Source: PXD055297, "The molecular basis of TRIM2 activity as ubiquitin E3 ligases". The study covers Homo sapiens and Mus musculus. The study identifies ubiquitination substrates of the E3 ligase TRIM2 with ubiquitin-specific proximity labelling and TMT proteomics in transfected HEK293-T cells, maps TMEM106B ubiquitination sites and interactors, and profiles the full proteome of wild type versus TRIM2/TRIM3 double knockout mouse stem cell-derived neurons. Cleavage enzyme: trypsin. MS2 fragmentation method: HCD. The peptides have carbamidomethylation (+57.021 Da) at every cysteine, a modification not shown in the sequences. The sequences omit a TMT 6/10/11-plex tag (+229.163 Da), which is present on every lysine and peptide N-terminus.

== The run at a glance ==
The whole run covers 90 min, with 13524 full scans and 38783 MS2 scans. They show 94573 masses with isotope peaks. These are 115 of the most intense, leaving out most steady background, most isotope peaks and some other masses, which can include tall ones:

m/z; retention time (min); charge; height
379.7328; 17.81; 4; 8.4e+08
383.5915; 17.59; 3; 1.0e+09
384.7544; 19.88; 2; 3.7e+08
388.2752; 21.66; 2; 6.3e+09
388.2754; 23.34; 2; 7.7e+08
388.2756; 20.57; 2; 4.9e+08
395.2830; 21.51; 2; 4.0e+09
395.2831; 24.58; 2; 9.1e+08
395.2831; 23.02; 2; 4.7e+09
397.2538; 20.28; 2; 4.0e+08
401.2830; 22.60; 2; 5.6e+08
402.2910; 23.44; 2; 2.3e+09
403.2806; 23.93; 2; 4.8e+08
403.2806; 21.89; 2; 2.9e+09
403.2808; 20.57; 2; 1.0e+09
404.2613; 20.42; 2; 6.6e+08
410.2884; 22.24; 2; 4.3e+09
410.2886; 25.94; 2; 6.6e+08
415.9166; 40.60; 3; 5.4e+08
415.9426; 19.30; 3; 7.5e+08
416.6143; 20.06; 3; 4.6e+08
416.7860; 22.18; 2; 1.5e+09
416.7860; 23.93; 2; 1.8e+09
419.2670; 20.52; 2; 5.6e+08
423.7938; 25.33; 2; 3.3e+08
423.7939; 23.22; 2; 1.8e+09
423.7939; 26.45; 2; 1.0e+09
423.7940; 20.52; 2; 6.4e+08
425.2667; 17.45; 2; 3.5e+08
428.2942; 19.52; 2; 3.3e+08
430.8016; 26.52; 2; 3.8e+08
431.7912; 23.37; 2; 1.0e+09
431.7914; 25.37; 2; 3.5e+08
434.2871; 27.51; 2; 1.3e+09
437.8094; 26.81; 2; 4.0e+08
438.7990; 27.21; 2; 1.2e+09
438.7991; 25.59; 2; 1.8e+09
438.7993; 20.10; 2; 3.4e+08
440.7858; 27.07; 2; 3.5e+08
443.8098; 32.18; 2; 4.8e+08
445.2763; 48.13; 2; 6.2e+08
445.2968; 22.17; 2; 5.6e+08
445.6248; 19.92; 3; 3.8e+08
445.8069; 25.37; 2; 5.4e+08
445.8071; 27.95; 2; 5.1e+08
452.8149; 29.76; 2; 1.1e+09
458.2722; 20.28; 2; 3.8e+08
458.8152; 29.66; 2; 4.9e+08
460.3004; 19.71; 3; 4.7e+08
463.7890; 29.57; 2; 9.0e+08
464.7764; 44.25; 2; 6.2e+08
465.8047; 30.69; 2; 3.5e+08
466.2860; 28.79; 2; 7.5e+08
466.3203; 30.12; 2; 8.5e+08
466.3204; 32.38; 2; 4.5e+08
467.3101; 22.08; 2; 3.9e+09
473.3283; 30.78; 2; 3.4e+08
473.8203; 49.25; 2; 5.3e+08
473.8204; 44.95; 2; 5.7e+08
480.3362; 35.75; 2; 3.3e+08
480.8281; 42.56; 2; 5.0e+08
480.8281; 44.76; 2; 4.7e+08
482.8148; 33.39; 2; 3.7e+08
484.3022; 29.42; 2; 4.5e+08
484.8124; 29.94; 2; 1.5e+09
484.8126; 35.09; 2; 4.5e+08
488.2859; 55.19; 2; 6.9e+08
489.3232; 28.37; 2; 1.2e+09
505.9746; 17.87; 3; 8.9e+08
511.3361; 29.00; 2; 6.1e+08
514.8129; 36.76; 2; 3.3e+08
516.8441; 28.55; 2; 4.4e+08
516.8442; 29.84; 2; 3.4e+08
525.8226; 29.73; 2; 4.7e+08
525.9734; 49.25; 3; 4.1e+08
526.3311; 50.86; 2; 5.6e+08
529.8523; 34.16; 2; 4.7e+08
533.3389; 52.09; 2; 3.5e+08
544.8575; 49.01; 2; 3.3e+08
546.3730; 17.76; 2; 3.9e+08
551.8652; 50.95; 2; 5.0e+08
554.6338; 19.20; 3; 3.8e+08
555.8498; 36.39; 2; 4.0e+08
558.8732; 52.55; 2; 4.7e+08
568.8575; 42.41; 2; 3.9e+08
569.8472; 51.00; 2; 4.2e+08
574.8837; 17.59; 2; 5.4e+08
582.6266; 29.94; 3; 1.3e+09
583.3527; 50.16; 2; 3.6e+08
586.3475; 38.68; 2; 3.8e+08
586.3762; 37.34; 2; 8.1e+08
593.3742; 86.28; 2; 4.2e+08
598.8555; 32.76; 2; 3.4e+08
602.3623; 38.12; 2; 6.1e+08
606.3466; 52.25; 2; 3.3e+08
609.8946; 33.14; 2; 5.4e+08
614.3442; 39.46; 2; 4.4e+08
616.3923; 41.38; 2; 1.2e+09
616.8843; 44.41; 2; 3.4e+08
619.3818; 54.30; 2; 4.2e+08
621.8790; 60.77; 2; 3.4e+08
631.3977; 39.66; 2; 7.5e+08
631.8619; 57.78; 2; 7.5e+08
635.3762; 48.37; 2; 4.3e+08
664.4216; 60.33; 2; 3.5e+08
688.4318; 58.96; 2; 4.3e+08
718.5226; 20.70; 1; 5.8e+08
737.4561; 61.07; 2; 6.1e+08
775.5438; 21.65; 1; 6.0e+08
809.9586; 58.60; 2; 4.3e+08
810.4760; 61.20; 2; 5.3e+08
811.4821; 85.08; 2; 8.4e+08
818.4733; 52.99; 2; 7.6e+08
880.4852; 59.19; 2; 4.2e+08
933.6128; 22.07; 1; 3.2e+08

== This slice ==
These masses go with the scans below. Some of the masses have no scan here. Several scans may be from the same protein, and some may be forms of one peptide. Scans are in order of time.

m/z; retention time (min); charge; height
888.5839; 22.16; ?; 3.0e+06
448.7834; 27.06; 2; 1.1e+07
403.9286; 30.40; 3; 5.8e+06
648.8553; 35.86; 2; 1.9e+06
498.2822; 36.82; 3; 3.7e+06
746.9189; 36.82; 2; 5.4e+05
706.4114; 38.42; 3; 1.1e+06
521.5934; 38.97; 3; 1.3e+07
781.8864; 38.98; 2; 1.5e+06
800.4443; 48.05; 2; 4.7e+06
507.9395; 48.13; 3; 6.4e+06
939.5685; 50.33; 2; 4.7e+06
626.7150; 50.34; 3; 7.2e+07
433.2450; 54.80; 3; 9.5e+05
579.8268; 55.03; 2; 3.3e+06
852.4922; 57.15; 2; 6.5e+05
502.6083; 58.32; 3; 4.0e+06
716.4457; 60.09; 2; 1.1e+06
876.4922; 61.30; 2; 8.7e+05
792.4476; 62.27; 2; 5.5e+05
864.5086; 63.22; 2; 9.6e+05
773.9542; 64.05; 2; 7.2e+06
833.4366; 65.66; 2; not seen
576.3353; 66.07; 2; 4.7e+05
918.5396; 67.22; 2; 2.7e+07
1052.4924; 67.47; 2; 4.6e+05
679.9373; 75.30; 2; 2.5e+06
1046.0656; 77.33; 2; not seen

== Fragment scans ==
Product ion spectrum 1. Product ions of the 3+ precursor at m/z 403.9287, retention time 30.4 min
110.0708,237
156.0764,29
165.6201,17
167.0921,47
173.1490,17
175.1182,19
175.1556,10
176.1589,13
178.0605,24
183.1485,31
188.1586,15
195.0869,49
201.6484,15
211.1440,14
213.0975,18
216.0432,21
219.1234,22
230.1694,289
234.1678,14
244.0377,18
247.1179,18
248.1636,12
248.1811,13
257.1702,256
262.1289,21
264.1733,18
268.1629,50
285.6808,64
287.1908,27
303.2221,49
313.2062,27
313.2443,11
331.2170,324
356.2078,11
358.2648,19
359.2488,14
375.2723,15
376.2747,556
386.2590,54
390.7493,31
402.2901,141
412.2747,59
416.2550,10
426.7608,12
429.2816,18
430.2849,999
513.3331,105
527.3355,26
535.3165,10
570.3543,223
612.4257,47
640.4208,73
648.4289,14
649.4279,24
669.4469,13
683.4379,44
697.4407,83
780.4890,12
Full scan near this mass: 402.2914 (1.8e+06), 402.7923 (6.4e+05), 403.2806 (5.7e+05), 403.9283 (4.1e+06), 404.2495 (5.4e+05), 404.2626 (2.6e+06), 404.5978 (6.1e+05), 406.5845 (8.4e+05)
Potential peptides:
- TVPLGHK (prob. 99%)
Protein: Mediator of DNA damage checkpoint protein 1 (Mdc1, Q5PSV9)
Peak identities:
imm. H	110.07
int GH-CO	167.09
int PL-CO	183.15
int GH	195.09
int PL	211.14
whole tag	230.17
y2^2	257.17
int PLG	268.16
y3^2	285.68
a1	303.22
b1	331.22
y1-H2O	358.26
y1-NH3	359.25
y1	376.27
y5^2	390.75
a2	402.29
b2-H2O	412.27
b2	430.28
y2	513.33
b3	527.34
y3	570.35
a4	612.43
b4	640.42
a5	669.45
y4	683.44
b5	697.44
y5	780.49

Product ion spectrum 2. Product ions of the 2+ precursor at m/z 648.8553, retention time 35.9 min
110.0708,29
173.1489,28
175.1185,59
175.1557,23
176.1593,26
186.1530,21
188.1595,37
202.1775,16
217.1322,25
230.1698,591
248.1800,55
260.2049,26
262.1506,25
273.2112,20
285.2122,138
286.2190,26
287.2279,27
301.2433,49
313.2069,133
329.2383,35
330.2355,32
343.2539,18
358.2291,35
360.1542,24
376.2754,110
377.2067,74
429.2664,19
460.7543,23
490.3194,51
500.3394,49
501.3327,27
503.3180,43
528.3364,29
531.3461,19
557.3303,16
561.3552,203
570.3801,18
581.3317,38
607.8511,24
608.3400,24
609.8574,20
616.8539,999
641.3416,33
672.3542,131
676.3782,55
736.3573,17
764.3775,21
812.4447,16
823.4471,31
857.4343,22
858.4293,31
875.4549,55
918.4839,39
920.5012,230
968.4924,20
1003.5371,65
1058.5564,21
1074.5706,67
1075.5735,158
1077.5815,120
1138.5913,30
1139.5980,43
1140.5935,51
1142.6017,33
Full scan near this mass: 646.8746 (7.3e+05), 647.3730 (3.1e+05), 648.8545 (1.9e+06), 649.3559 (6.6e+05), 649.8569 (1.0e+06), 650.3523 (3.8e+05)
Potential peptides:
- M[+15.9949]PFDANK (prob. 99%)
Protein: Beta-catenin-like protein 1 (Ctnnbl1, Q9CWL8)
Peak identities:
whole tag	230.17
y1	376.28
b1	377.21
y6^2	460.75
y2	490.32
b3-CH4SO	557.33
y3	561.36
precursor-CH4SO^2	616.85
b4-CH4SO	672.35
y4	676.38
b4	736.36
y5	823.45
b6-CH4SO	857.43
y6	920.50

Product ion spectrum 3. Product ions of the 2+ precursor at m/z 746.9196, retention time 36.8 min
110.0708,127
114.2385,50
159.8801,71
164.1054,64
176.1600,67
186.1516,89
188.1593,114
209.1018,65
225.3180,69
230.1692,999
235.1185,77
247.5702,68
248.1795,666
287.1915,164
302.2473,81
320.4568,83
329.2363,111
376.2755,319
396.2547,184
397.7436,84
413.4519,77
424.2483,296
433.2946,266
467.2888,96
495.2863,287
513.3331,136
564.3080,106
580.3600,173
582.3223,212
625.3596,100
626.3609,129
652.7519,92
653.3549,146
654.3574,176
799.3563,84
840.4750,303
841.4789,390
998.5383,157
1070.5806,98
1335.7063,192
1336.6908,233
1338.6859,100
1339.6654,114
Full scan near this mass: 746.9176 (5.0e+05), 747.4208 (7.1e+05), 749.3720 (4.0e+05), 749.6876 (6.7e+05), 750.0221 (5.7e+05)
Potential peptides:
- GHASAPYFGK (prob. 99%)
Protein: a variant or close relative of NADH dehydrogenase [ubiquinone] 1 alpha subcomplex assembly factor 2 (Ndufaf2, Q59J78)
Peak identities:
imm. H	110.07
whole tag	230.17
b1	287.19
y1	376.28
a2	396.25
b2	424.25
y2	433.29
a3	467.29
b3	495.29
b4-H2O	564.31
y3	580.36
b4	582.32
a5	625.36
b5	653.35
y5	840.48
y7	998.54

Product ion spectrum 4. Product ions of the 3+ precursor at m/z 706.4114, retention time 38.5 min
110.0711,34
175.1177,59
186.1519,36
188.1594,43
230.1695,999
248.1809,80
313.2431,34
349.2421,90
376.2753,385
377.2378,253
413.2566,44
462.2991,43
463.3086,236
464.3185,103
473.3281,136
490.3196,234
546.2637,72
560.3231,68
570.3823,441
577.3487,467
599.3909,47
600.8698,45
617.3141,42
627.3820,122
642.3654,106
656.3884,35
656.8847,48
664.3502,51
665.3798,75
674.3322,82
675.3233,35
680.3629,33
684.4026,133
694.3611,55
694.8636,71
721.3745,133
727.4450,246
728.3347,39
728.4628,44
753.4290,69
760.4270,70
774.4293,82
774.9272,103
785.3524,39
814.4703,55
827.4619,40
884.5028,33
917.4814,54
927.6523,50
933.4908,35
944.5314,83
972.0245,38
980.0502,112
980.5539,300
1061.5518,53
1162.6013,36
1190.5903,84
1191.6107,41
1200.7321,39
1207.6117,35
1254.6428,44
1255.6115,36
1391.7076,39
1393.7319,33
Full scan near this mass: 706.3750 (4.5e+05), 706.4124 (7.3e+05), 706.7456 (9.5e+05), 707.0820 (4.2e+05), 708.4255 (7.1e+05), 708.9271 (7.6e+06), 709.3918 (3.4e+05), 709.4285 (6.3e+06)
Potential peptides:
- PYSSGPVGSEKPPK (prob. 99%)
Protein: Kalirin (Kalrn, A2CG49)
Peak identities:
whole tag	230.17
y1	376.28
a2	462.30
y4^2	464.32
y2	473.33
y3	570.38
y7^2	600.87
b4	664.35
b5	721.37
y10^2	727.45
b11^2	774.43
b11^2 13C	774.93
y12^2	814.47
b7	917.48
y4	927.65
b9	1061.55
a10	1162.60
b10	1190.59
y7	1200.73

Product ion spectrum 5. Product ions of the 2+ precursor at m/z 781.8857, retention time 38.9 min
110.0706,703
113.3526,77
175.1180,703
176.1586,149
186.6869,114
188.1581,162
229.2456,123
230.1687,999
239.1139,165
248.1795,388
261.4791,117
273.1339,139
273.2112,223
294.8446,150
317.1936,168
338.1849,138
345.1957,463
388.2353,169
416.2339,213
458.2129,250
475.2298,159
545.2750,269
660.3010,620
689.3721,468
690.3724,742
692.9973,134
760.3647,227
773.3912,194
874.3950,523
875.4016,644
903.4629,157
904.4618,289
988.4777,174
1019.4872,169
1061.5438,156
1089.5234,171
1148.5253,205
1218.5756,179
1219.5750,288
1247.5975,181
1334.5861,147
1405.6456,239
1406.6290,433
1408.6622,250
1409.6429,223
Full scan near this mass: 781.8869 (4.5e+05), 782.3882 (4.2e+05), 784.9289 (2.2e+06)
Potential peptides:
- DAEDVDLTHYR (prob. 99%)
Protein: Protein phosphatase 1 regulatory subunit 7 (Ppp1r7, Q3UM45)
Peak identities:
imm. H	110.07
y1	175.12
whole tag	230.17
y2	338.18
b1	345.20
a2	388.24
b2	416.23
y3-NH3	458.21
b3	545.28
b4	660.30
y5	689.37
b6	874.40
y7	903.46
y10	1218.58

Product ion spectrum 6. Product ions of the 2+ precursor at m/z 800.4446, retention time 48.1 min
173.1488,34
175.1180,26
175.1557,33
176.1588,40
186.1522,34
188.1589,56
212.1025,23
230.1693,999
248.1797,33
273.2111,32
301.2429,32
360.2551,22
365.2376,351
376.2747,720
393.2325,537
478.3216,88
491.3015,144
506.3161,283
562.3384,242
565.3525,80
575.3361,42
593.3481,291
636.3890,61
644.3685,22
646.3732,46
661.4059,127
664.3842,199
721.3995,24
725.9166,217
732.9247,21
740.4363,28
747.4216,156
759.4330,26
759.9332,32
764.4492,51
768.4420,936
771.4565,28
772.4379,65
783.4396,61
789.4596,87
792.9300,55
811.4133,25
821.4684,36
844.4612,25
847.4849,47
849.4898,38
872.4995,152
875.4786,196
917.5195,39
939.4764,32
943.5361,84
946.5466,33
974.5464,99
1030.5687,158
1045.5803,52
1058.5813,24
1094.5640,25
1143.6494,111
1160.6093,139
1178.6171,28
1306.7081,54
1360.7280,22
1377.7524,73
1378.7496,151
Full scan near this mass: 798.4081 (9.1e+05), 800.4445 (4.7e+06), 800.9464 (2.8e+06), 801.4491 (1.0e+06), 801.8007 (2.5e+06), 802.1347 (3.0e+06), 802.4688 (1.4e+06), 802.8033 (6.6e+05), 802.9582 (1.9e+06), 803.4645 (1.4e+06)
Potential peptides:
- YLSAM[+15.9949]QVADK (prob. 99%)
Protein: Beta-catenin-like protein 1 (Ctnnbl1, Q9CWL8)
Peak identities:
whole tag	230.17
a1	365.24
y1	376.27
b1	393.23
a2	478.32
y2	491.30
b2	506.32
y3	562.34
a3	565.35
b3-H2O	575.34
b3	593.35
a4	636.39
b4-H2O	646.37
y4	661.41
b4	664.38
b5-CH4SO	747.42
precursor-CH4SO^2	768.44
y5-H2O	771.46
y5-NH3	772.44
y5	789.46
b5	811.41
y6-CH4SO	872.50
b6-CH4SO	875.48
b6	939.48
y7-CH4SO	943.54
b7-CH4SO	974.55
y8-CH4SO	1030.57
b8-CH4SO	1045.58
y8	1094.56
y9-CH4SO	1143.65
b9-CH4SO	1160.61

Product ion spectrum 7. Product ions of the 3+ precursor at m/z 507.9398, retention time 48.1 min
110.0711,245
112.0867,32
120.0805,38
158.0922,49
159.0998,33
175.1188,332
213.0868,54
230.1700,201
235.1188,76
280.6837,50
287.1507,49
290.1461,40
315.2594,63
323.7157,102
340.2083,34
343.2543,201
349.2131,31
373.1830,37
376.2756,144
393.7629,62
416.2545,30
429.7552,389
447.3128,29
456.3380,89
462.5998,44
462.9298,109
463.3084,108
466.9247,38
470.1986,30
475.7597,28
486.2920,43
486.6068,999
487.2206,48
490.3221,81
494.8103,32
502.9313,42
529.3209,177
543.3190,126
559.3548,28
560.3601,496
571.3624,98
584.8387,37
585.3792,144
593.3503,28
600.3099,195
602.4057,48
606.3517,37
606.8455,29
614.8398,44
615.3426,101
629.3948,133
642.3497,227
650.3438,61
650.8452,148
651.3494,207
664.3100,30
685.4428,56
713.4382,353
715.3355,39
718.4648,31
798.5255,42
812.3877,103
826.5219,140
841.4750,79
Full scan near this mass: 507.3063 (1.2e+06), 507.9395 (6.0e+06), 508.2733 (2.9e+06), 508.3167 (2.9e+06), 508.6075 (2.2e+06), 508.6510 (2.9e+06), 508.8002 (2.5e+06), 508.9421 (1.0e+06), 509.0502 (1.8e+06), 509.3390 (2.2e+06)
Potential peptides:
- LFRPDLNM[+15.9949]DR (prob. 99%)
Protein: Branched-chain-amino-acid aminotransferase, cytosolic (Bcat1, P24288)
Peak identities:
imm. R-NH3	112.09
imm. F	120.08
y1-NH3	158.09
y1	175.12
whole tag	230.17
y2	290.15
a1	315.26
b3^2	323.72
b1	343.25
y3-CH4SO	373.18
b5^2	429.76
precursor-CH4SO^3	486.61
b2	490.32
b7^2	543.32
y5-CH4SO	600.31
b3-NH3	629.39
y5	664.31
y6-CH4SO	715.34
y7-CH4SO	812.39
b5-NH3	841.48
Further peaks fit a co-eluting peptide: LIEQIHPSK (3+, m/z 508.32): y1 376.28, b2 456.34, y2 463.31, y3 560.36, b3 585.38, b4 713.44, b5 826.52

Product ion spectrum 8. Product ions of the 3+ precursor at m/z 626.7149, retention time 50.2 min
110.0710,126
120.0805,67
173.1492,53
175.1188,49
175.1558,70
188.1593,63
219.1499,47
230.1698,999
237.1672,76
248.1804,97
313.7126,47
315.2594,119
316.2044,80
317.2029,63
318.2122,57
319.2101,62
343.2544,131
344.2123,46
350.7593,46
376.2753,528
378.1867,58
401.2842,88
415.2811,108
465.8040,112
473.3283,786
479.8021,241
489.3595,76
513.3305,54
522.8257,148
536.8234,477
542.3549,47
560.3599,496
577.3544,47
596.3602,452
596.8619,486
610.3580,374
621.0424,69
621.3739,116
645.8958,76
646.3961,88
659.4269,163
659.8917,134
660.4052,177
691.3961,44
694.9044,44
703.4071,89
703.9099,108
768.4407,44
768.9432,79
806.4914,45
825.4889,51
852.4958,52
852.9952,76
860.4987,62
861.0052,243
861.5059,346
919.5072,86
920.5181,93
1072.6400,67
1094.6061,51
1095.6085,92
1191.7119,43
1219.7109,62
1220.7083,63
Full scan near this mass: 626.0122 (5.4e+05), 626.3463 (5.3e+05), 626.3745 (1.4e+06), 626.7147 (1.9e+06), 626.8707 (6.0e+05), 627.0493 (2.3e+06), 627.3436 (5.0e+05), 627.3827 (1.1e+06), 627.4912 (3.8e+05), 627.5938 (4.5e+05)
Potential peptides:
- IKEENFVSPK (prob. 99%)
Protein: Insulin-like growth factor 2 mRNA-binding protein 3 (Igf2bp3, Q9CPN8)
Peak identities:
imm. F	120.08
whole tag	230.17
y2^2	237.17
a1	315.26
b1	343.25
b2^2	350.76
y1	376.28
b3^2	415.28
y2	473.33
b4^2	479.80
b5^2	536.82
y3-H2O	542.35
y3	560.36
b6^2	610.36
precursor-NH3^3	621.04
precursor-NH3^3 13C	621.37
y4	659.43
b7^2	659.89
b8^2	703.41
b8^2 13C	703.91
y9^2	768.44
y9^2 13C	768.94
y5	806.49
b5	1072.64
a6	1191.71
b6	1219.71
b6 13C	1220.71

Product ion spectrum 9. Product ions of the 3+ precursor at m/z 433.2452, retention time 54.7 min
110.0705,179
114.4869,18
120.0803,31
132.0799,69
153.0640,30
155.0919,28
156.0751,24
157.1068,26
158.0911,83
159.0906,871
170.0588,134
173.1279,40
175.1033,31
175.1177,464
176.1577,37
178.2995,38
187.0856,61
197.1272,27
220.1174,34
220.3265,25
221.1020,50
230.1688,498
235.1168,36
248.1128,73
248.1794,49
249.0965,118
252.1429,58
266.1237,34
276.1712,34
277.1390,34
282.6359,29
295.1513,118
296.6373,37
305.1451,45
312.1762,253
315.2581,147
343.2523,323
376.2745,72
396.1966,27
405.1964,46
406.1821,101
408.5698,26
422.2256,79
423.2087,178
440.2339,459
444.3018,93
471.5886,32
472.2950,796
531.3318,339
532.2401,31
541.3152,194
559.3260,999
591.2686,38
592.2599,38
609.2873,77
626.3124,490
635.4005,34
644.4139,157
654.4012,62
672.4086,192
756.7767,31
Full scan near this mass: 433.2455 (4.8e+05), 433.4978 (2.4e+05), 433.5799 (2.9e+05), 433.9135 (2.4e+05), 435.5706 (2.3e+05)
Potential peptides:
- LESIWQHR (prob. 98%)
Protein: Kalirin (Kalrn, A2CG49)
Peak identities:
imm. H	110.07
y1-H2O	157.11
y1-NH3	158.09
imm. W	159.09
y1	175.12
whole tag	230.17
int QH	266.12
y2-NH3	295.15
y4-NH3^2	305.15
y2	312.18
a1	315.26
b1	343.25
y3-H2O	422.23
y3-NH3	423.21
y3	440.23
a2	444.30
b2	472.30
a3	531.33
b3-H2O	541.32
b3	559.33
y4-NH3	609.29
y4	626.31
a4	644.41
b4-H2O	654.40
b4	672.41

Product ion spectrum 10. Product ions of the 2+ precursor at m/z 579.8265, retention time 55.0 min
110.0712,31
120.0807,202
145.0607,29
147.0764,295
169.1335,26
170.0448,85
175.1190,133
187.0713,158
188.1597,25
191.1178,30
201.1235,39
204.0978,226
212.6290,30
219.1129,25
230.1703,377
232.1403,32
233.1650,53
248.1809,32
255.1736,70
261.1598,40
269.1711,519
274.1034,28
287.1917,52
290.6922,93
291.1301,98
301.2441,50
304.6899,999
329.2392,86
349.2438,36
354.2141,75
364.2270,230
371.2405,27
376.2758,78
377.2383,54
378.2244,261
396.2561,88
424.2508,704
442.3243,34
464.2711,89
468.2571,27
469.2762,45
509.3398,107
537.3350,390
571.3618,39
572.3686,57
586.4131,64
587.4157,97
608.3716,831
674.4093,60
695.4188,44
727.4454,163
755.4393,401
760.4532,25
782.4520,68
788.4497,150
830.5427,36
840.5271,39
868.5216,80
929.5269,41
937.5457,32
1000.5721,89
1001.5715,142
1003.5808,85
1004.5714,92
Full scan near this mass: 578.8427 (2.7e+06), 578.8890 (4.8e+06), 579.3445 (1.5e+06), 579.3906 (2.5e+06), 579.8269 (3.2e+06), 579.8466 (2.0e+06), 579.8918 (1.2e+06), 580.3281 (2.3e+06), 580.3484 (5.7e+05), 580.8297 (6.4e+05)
Potential peptides:
- GHLAFLSGQ (prob. 99%)
Protein: Cleavage and polyadenylation specificity factor subunit 4 (CPSF4, O95639, Homo sapiens)
Peak identities:
imm. H	110.07
imm. F	120.08
int SG	145.06
y1	147.08
y2-NH3	187.07
int AF-CO	191.12
int LS	201.12
y2	204.10
int AF	219.11
whole tag	230.17
int FL-CO	233.17
int FL	261.16
y3-NH3	274.10
b1	287.19
y3	291.13
b4^2	304.69
b5^2	378.22
a2	396.26
b2	424.25
b7-H2O^2	469.28
a3	509.34
b3	537.34
b4	608.37
a5	727.45
b5	755.44
a6	840.53
b6	868.52
b7-H2O	937.55

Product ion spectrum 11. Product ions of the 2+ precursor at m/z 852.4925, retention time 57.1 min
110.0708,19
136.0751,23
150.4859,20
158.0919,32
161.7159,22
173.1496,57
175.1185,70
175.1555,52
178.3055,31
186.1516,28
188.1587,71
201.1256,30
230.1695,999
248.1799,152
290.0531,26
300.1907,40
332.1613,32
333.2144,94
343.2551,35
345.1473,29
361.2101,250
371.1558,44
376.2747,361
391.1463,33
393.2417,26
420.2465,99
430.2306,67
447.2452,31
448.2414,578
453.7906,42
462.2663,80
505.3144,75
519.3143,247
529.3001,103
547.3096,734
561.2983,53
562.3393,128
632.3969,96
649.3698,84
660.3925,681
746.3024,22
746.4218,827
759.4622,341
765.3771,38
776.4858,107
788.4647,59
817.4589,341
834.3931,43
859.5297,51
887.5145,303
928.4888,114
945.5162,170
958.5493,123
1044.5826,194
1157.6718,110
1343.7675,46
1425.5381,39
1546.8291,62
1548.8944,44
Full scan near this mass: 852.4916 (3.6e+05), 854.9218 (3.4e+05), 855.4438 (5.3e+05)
Potential peptides:
- MSVIVQAPSGEK (prob. 99%)
Protein: Phospholipid-transporting ATPase IF (Atp11b, Q6DFW5)
Peak identities:
whole tag	230.17
int SVI	300.19
a1	333.21
b1	361.21
int PSGE	371.16
y1	376.27
a2	420.25
b2-H2O	430.23
b2	448.24
y2	505.31
a3	519.31
b3-H2O	529.30
b3	547.31
y3	562.34
a4	632.40
y4	649.37
b4	660.39
y5	746.42
b5	759.46
y6	817.46
a6	859.53
b6	887.51
y7-NH3	928.49
y7	945.52
b7	958.55
y8	1044.58
y9	1157.67
y11	1343.77

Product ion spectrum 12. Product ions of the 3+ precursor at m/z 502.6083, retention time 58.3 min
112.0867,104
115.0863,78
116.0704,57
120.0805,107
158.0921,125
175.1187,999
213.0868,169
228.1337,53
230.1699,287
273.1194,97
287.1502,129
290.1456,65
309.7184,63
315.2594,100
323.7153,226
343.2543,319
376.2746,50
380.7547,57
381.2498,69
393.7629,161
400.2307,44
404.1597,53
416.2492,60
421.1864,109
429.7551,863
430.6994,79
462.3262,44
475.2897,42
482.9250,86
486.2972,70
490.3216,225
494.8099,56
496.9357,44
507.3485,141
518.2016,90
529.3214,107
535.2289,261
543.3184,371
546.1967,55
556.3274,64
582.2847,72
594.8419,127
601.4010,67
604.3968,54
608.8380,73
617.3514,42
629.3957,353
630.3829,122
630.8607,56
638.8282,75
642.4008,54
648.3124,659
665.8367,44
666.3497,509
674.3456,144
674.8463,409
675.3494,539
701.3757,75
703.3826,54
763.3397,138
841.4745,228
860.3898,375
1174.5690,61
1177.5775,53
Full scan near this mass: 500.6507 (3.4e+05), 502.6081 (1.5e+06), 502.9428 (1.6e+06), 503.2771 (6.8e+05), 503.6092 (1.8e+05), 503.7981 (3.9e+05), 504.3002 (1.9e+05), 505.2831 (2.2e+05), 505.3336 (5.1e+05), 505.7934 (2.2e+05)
Compared with scan 7, the neutral mass is about 15.99 Da lighter. Recurring here: scan 7's b1, b2, b3^2, b5^2, b7^2, y1 and y2. Moved by the same mass: scan 7's y5 to 648.31.
Potential peptides:
- LFRPDLNMDR (prob. 99%)
Protein: Branched-chain-amino-acid aminotransferase, cytosolic (Bcat1, P24288)
Peak identities:
imm. R-NH3	112.09
imm. F	120.08
y1-NH3	158.09
y1	175.12
int PD	213.09
int LN	228.13
whole tag	230.17
y2-NH3	273.12
y2	290.15
a1	315.26
b3^2	323.72
b1	343.25
y3-NH3	404.16
y3	421.19
b5^2	429.76
y7^2	430.70
a2	462.33
b6^2	486.30
b2	490.32
precursor-NH3^3	496.94
y4-NH3	518.20
y4	535.23
b7^2	543.32
y9^2	582.28
b8^2	608.84
b3-NH3	629.40
y5	648.31
b9^2	666.35
y6	763.34
b5-NH3	841.47
y7	860.39

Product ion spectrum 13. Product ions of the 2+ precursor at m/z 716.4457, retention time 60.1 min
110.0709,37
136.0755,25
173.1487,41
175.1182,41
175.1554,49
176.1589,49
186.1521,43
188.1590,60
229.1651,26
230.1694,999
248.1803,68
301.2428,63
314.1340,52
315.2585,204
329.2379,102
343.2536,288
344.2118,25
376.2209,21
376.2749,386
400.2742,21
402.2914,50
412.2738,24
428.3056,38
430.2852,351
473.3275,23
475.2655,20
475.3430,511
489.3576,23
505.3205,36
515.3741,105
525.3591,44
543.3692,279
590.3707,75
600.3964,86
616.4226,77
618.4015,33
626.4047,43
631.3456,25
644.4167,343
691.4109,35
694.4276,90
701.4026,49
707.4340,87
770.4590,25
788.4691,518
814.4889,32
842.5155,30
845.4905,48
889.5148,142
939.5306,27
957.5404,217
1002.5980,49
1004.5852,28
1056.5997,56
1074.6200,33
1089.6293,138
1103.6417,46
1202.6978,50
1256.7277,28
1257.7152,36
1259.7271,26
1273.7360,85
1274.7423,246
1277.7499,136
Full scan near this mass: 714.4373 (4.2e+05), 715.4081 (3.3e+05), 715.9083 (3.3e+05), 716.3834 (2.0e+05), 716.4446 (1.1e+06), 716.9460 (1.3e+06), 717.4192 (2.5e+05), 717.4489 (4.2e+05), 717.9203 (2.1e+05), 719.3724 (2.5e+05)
Potential peptides:
- LSLTPTDVK (prob. 99%)
Protein: Ataxin-2-like protein (Atxn2l, Q7TQH0)
Peak identities:
whole tag	230.17
int PTD	314.13
a1	315.26
b1	343.25
y1	376.27
a2	402.29
b2-H2O	412.27
b2	430.29
y2	475.34
a3	515.37
b3-H2O	525.36
b3	543.37
y3	590.37
a4	616.42
b4-H2O	626.40
b4	644.42
y4	691.41
precursor-H2O^2	707.43
y5-H2O	770.46
y5	788.47
b6	842.52
y6	889.51
b7-H2O	939.53
b7	957.54
y7	1002.60
y8	1089.63

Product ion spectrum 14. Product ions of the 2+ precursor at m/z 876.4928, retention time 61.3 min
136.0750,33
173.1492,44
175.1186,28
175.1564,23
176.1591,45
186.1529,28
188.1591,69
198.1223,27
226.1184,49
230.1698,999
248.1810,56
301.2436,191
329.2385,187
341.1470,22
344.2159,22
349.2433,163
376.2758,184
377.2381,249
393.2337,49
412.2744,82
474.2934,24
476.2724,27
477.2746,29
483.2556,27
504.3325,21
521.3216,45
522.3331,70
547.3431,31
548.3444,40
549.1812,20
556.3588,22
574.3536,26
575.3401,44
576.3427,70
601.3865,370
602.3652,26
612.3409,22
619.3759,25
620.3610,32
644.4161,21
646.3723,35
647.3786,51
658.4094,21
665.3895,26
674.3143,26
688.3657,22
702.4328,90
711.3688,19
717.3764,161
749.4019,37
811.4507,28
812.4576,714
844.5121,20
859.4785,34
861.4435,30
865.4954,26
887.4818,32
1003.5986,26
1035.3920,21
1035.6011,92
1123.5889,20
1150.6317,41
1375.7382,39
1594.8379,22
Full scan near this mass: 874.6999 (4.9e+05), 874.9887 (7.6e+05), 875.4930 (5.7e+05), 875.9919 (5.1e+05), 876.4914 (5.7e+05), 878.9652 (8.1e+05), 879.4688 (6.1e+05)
Potential peptides:
- FPQN[+0.9840]GLYTPQK (prob. 99%)
Protein: Phospholipid-transporting ATPase IF (Atp11b, Q6DFW5)
Peak identities:
imm. Y	136.08
whole tag	230.17
int PQN[+0.9840]	341.15
a1	349.24
y1	376.28
b1	377.24
b2	474.29
y2	504.33
a3	574.35
y3	601.39
int PQN[+0.9840]GLY	674.31
y4	702.43
b4	717.38
y5	865.50
b6	887.48
y7	1035.60
y8	1150.63
y10	1375.74

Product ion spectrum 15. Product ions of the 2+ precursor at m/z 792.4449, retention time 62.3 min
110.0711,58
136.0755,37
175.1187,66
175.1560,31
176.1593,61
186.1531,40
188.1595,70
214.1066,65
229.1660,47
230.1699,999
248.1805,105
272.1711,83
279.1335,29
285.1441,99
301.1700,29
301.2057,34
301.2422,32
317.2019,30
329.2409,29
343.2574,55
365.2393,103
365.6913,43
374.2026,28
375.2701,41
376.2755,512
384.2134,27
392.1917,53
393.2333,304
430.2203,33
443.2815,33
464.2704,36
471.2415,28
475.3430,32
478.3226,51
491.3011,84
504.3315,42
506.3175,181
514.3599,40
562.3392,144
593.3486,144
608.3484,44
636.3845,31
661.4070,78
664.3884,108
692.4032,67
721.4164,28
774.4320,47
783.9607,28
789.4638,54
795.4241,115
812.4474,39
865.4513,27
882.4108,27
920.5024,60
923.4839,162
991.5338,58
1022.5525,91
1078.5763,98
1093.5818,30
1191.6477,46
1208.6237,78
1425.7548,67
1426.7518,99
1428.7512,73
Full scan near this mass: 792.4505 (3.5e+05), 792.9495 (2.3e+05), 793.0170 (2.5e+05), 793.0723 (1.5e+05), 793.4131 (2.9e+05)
Compared with scan 6, this peptide measures about 16.00 Da lighter. Shared peaks include that scan's b2, b3, b4, y1, y2, y3, y4 and y5. Shifted by that mass: scan 6's b5 to 795.42, b6 to 923.48, y8 to 1078.58.
Potential peptides:
- YLSAMQVADK (prob. 99%)
Protein: Beta-catenin-like protein 1 (Ctnnbl1, Q9CWL8)
Peak identities:
imm. Y	136.08
whole tag	230.17
a1	365.24
y1	376.28
b1	393.23
a2	478.32
y2	491.30
b2	506.32
y3	562.34
b3	593.35
y4	661.41
b4	664.39
y5	789.46
b5	795.42
y6	920.50
b6	923.48
y7	991.53
b7	1022.55
y8	1078.58
b8	1093.58
y9	1191.65
b9	1208.62

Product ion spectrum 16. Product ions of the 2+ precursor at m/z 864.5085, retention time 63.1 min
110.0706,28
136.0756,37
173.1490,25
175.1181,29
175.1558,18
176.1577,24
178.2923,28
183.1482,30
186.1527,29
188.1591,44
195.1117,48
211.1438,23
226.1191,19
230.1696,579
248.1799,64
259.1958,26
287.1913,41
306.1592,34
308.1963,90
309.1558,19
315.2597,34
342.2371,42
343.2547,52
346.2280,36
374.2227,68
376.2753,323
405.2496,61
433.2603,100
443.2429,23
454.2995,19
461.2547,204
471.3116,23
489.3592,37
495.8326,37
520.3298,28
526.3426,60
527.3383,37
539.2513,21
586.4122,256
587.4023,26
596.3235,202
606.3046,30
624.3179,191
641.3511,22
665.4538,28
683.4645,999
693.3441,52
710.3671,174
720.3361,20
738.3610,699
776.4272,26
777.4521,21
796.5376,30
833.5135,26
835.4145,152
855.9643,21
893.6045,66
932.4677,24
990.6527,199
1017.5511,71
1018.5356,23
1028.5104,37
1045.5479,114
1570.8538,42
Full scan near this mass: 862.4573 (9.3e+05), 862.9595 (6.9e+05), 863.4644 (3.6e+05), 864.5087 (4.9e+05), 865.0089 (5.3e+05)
Potential peptides:
- GSSYNPPLPPLK (prob. 99%)
Protein: Kalirin (Kalrn, A2CG49)
Peak identities:
imm. Y	136.08
int PL-CO	183.15
int PP	195.11
int PL	211.14
whole tag	230.17
a1	259.20
b1	287.19
int PPL	308.20
int NPP	309.16
a2	346.23
b2	374.22
y1	376.28
int PPLP	405.25
a3	433.26
b3-H2O	443.24
b3	461.25
y2	489.36
y7^2	495.83
y3	586.41
a4	596.32
b4-H2O	606.30
b4	624.32
y4-H2O	665.45
y4	683.46
a5	710.37
b5	738.36
b6	835.41
y6	893.60
b7	932.47
y7	990.65
a8	1017.55
b8	1045.55

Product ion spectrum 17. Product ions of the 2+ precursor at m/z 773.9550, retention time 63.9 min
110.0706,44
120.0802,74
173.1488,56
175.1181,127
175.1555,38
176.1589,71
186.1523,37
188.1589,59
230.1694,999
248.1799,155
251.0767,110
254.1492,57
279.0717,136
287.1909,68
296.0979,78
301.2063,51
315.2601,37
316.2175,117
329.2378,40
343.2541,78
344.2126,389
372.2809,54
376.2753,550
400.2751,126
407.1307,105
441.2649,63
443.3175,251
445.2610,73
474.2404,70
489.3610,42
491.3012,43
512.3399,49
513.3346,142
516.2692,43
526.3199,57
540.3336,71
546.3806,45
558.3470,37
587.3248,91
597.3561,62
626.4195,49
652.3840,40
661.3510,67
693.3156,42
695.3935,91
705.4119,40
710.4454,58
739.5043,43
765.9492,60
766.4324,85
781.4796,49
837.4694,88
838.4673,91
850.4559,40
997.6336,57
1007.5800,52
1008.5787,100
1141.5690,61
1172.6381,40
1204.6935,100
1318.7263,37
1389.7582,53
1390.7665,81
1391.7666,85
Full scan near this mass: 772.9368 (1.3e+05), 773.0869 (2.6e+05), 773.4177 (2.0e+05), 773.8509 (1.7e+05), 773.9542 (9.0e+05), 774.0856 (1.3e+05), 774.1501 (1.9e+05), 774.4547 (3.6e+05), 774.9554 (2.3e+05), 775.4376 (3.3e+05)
Potential peptides:
- NPVGIAAGFDK (prob. 99%)
Protein: Dihydroorotate dehydrogenase (quinone), mitochondrial (Dhodh, O35435)
Peak identities:
imm. F	120.08
whole tag	230.17
int PVG	254.15
a1	316.22
b1	344.21
y1	376.28
b2	441.26
y2	491.30
a3	512.34
b3	540.33
b4	597.36
y4	695.39
b5	710.45
y5	766.43
b6	781.48
y6	837.47
y6 13C	838.47
y8	1007.58

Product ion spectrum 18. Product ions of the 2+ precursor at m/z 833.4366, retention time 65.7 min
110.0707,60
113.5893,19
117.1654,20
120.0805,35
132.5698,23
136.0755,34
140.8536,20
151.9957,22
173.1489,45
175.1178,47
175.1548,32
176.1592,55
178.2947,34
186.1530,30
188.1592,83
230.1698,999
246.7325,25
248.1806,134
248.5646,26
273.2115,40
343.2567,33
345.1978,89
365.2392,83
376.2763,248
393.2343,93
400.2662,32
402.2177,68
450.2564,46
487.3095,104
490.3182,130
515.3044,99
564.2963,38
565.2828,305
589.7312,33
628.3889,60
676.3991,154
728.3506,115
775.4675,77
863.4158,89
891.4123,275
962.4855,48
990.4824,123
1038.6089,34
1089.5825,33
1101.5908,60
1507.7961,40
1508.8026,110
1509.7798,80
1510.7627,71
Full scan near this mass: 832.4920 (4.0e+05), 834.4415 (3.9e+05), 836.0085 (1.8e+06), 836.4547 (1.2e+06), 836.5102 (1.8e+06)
Potential peptides:
- YGDYYVWNK (prob. 99%)
Protein: Oxysterol-binding protein-related protein 6 (Osbpl6, Q8BXR9)
Peak identities:
imm. Y	136.08
whole tag	230.17
a1	365.24
y1	376.28
b1	393.23
b2	450.26
y2	490.32
b3	565.28
y3	676.40
b4	728.35
y4	775.47
a5	863.42
b5	891.41
a6	962.49
b6	990.48
y6	1101.59

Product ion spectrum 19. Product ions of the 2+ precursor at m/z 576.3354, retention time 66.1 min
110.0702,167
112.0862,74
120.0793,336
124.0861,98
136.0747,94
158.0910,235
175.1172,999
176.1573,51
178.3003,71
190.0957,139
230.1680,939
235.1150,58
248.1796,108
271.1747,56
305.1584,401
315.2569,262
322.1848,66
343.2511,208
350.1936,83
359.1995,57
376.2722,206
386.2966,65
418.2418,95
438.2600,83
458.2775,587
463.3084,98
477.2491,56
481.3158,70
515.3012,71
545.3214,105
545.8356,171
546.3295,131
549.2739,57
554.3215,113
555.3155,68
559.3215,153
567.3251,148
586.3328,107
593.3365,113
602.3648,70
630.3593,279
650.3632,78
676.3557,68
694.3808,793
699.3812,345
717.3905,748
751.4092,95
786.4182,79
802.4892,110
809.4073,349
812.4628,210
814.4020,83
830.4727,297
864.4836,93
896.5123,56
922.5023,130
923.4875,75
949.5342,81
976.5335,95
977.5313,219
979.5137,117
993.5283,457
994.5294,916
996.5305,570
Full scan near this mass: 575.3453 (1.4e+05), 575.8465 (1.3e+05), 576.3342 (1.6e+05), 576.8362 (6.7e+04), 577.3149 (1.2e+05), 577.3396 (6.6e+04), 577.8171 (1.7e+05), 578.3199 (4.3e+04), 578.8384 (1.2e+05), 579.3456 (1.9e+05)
Potential peptides:
- IDTASLFR (prob. 99%)
Protein: Hsp90 co-chaperone Cdc37 (Cdc37, Q61081)
Peak identities:
imm. R-NH3	112.09
imm. F	120.08
y1-NH3	158.09
y1	175.12
whole tag	230.17
y2-NH3	305.16
a1	315.26
y2	322.18
b1	343.25
y3-NH3	418.24
b2	458.28
b3	559.32
precursor-H2O^2	567.33
y5	593.34
a4	602.36
b4	630.36
y6	694.38
b5-H2O	699.38
b5	717.39
y7	809.41
b6-H2O	812.46
b6	830.47
b7	977.53

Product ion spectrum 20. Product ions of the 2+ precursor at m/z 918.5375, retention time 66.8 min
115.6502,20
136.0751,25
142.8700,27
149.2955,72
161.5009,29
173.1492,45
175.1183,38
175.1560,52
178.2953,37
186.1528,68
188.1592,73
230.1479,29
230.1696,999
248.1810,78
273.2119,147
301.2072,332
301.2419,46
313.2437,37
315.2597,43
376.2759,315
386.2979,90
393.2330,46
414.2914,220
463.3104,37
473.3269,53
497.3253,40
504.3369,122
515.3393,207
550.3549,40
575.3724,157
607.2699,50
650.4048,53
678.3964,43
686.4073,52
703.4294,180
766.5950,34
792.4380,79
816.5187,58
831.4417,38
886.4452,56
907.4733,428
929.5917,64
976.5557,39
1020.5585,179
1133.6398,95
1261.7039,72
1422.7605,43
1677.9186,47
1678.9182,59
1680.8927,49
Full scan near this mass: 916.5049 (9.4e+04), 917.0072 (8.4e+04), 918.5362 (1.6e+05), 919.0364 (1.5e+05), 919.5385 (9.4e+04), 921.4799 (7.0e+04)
Potential peptides:
- ALTYNDLIQAQK (prob. 99%)
Protein: Histone-lysine N-methyltransferase, H3 lysine-79 specific (Dot1l, H9LAN6)
Peak identities:
imm. Y	136.08
whole tag	230.17
a1	273.21
b1	301.21
y1	376.28
a2	386.30
b2	414.29
b3-H2O	497.33
y2	504.34
b3	515.34
y3	575.37
a4	650.40
b4	678.40
y4-NH3	686.41
y4	703.43
b5	792.44
y5	816.52
b6	907.47
y6	929.59
b7	1020.56
b8	1133.64
b9	1261.70

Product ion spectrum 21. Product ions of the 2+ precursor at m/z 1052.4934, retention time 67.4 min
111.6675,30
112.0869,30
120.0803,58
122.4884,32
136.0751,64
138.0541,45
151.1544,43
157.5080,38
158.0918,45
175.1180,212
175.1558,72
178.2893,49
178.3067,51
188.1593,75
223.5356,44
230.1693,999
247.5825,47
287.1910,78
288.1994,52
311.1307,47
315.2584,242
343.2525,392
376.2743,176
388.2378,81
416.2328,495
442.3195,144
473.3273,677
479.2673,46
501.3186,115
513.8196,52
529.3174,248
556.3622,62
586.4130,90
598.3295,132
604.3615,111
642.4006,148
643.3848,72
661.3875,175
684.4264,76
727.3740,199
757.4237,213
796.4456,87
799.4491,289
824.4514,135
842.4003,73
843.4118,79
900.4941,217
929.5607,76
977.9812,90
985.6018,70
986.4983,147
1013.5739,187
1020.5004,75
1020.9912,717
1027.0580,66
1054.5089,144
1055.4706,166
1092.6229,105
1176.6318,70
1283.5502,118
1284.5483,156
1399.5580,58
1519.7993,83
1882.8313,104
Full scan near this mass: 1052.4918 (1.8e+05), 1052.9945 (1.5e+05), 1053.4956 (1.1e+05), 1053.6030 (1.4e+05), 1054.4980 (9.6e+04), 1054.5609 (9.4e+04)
Potential peptides:
- GEIIDNDM[+15.9949]EDEFYLR (prob. 99%)
Protein: Beta-catenin-like protein 1 (Ctnnbl1, Q9CWL8)
Peak identities:
imm. R-NH3	112.09
imm. F	120.08
imm. Y	136.08
y1-NH3	158.09
y1	175.12
whole tag	230.17
b1	287.19
y2	288.20
a2	388.24
b2	416.23
a3	501.32
b3	529.32
y4	598.33
b4	642.40
y5	727.37
b5	757.42
y6	842.40
b7	986.50
y10-CH4SO	1283.55
y10-CH4SO 13C	1284.55

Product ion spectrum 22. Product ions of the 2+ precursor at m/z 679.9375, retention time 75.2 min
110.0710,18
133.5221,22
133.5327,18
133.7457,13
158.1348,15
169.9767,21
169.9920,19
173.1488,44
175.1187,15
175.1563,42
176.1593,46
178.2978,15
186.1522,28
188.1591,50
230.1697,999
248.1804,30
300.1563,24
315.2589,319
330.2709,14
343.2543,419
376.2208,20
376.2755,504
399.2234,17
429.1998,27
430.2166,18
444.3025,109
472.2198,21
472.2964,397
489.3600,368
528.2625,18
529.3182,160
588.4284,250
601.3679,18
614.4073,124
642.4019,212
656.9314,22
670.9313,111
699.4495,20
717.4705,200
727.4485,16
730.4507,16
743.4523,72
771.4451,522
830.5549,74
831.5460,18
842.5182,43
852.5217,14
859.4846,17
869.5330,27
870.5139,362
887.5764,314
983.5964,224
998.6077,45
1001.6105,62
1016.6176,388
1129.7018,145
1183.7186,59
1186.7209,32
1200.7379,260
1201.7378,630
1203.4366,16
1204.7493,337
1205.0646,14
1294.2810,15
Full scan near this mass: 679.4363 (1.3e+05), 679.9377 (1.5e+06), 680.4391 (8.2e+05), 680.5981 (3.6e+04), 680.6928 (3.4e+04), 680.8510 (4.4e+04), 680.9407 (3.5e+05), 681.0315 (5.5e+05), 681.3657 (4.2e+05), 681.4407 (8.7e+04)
Potential peptides:
- IEGLEVLK (prob. 99%)
Protein: Protein phosphatase 1 regulatory subunit 7 (Ppp1r7, Q3UM45)
Peak identities:
whole tag	230.17
int EGL	300.16
a1	315.26
b1	343.25
y1	376.28
int GLEV	399.22
int EGLE	429.20
a2	444.30
b2	472.30
y2	489.36
b3	529.32
y3	588.43
a4	614.41
b4	642.40
precursor-H2O^2	670.93
y4	717.47
a5	743.45
b5	771.45
y5	830.55
a6	842.52
b6	870.51
y6	887.58
b7	983.60
y7-H2O	998.61
y7	1016.62

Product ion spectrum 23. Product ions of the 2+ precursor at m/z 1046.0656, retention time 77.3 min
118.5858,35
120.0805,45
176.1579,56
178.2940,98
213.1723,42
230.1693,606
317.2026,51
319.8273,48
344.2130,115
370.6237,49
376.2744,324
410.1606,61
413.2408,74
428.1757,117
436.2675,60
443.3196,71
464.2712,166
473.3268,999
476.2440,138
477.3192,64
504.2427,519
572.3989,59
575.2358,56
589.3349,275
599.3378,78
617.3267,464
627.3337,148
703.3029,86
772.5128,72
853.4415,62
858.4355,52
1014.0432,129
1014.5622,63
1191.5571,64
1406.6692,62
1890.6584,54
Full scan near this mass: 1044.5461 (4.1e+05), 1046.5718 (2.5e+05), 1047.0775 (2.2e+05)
Potential peptides:
- NCIPGSADFQSLVPK (prob. 99%)
Protein: Kalirin (Kalrn, A2CG49)
Peak identities:
imm. F	120.08
whole tag	230.17
b1	344.21
y1	376.27
int PGSAD	428.18
y2	473.33
a2	476.24
b2	504.24
y3	572.40
a3	589.33
b3	617.33
y5	772.51
b6	858.44
b9	1191.56
b11	1406.67

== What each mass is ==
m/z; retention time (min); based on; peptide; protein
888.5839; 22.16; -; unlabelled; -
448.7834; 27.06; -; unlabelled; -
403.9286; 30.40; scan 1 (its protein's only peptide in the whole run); TVPLGHK; Mdc1 (rests on one peptide)
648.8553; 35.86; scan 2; M[+15.9949]PFDANK; Ctnnbl1
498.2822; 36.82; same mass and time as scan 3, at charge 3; GHASAPYFGK; a variant or close relative of Ndufaf2
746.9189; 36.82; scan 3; GHASAPYFGK; a variant or close relative of Ndufaf2
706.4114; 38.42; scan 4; PYSSGPVGSEKPPK; Kalrn
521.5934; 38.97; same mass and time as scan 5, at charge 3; DAEDVDLTHYR; Ppp1r7
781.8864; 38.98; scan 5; DAEDVDLTHYR; Ppp1r7
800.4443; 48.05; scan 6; YLSAM[+15.9949]QVADK; Ctnnbl1
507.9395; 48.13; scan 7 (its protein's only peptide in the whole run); LFRPDLNM[+15.9949]DR; Bcat1 (rests on one peptide)
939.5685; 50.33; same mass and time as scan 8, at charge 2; IKEENFVSPK; Igf2bp3
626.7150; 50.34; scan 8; IKEENFVSPK; Igf2bp3
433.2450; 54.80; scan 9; LESIWQHR; Kalrn
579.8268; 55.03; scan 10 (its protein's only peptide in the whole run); GHLAFLSGQ; CPSF4 (rests on one peptide)
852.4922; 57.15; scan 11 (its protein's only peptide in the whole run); MSVIVQAPSGEK; Atp11b (rests on one peptide)
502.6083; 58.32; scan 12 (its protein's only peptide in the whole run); LFRPDLNMDR; Bcat1 (rests on one peptide)
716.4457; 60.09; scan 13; LSLTPTDVK; Atxn2l
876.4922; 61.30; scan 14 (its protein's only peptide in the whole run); FPQN[+0.9840]GLYTPQK; Atp11b (rests on one peptide)
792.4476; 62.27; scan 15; YLSAMQVADK; Ctnnbl1
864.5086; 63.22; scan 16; GSSYNPPLPPLK; Kalrn
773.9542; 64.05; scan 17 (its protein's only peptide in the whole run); NPVGIAAGFDK; Dhodh (rests on one peptide)
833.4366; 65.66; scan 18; YGDYYVWNK; Osbpl6
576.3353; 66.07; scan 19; IDTASLFR; Cdc37
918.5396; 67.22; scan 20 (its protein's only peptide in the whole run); ALTYNDLIQAQK; Dot1l (rests on one peptide)
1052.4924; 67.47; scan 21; GEIIDNDM[+15.9949]EDEFYLR; Ctnnbl1
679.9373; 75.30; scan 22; IEGLEVLK; Ppp1r7
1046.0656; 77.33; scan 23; NCIPGSADFQSLVPK; Kalrn

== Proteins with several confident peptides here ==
- Scans 2, 6, 15 and 21: 3 peptides of Beta-catenin-like protein 1 (Ctnnbl1, Q9CWL8). These scans cover residues 253-259, 448-457 and 470-484 of its 563 residues.
- Scans 4, 9, 16 and 23: 4 peptides of Kalirin (Kalrn, A2CG49). These scans cover residues 248-262, 503-510 and 2236-2261 of its 2964 residues.
- Scans 5 and 22: 2 peptides of Protein phosphatase 1 regulatory subunit 7 (Ppp1r7, Q3UM45). These scans cover residues 78-88 and 92-99 of its 361 residues.
- Scans 11 and 14: 2 peptides of Phospholipid-transporting ATPase IF (Atp11b, Q6DFW5). These scans cover residues 28-38 and 578-589 of its 1175 residues.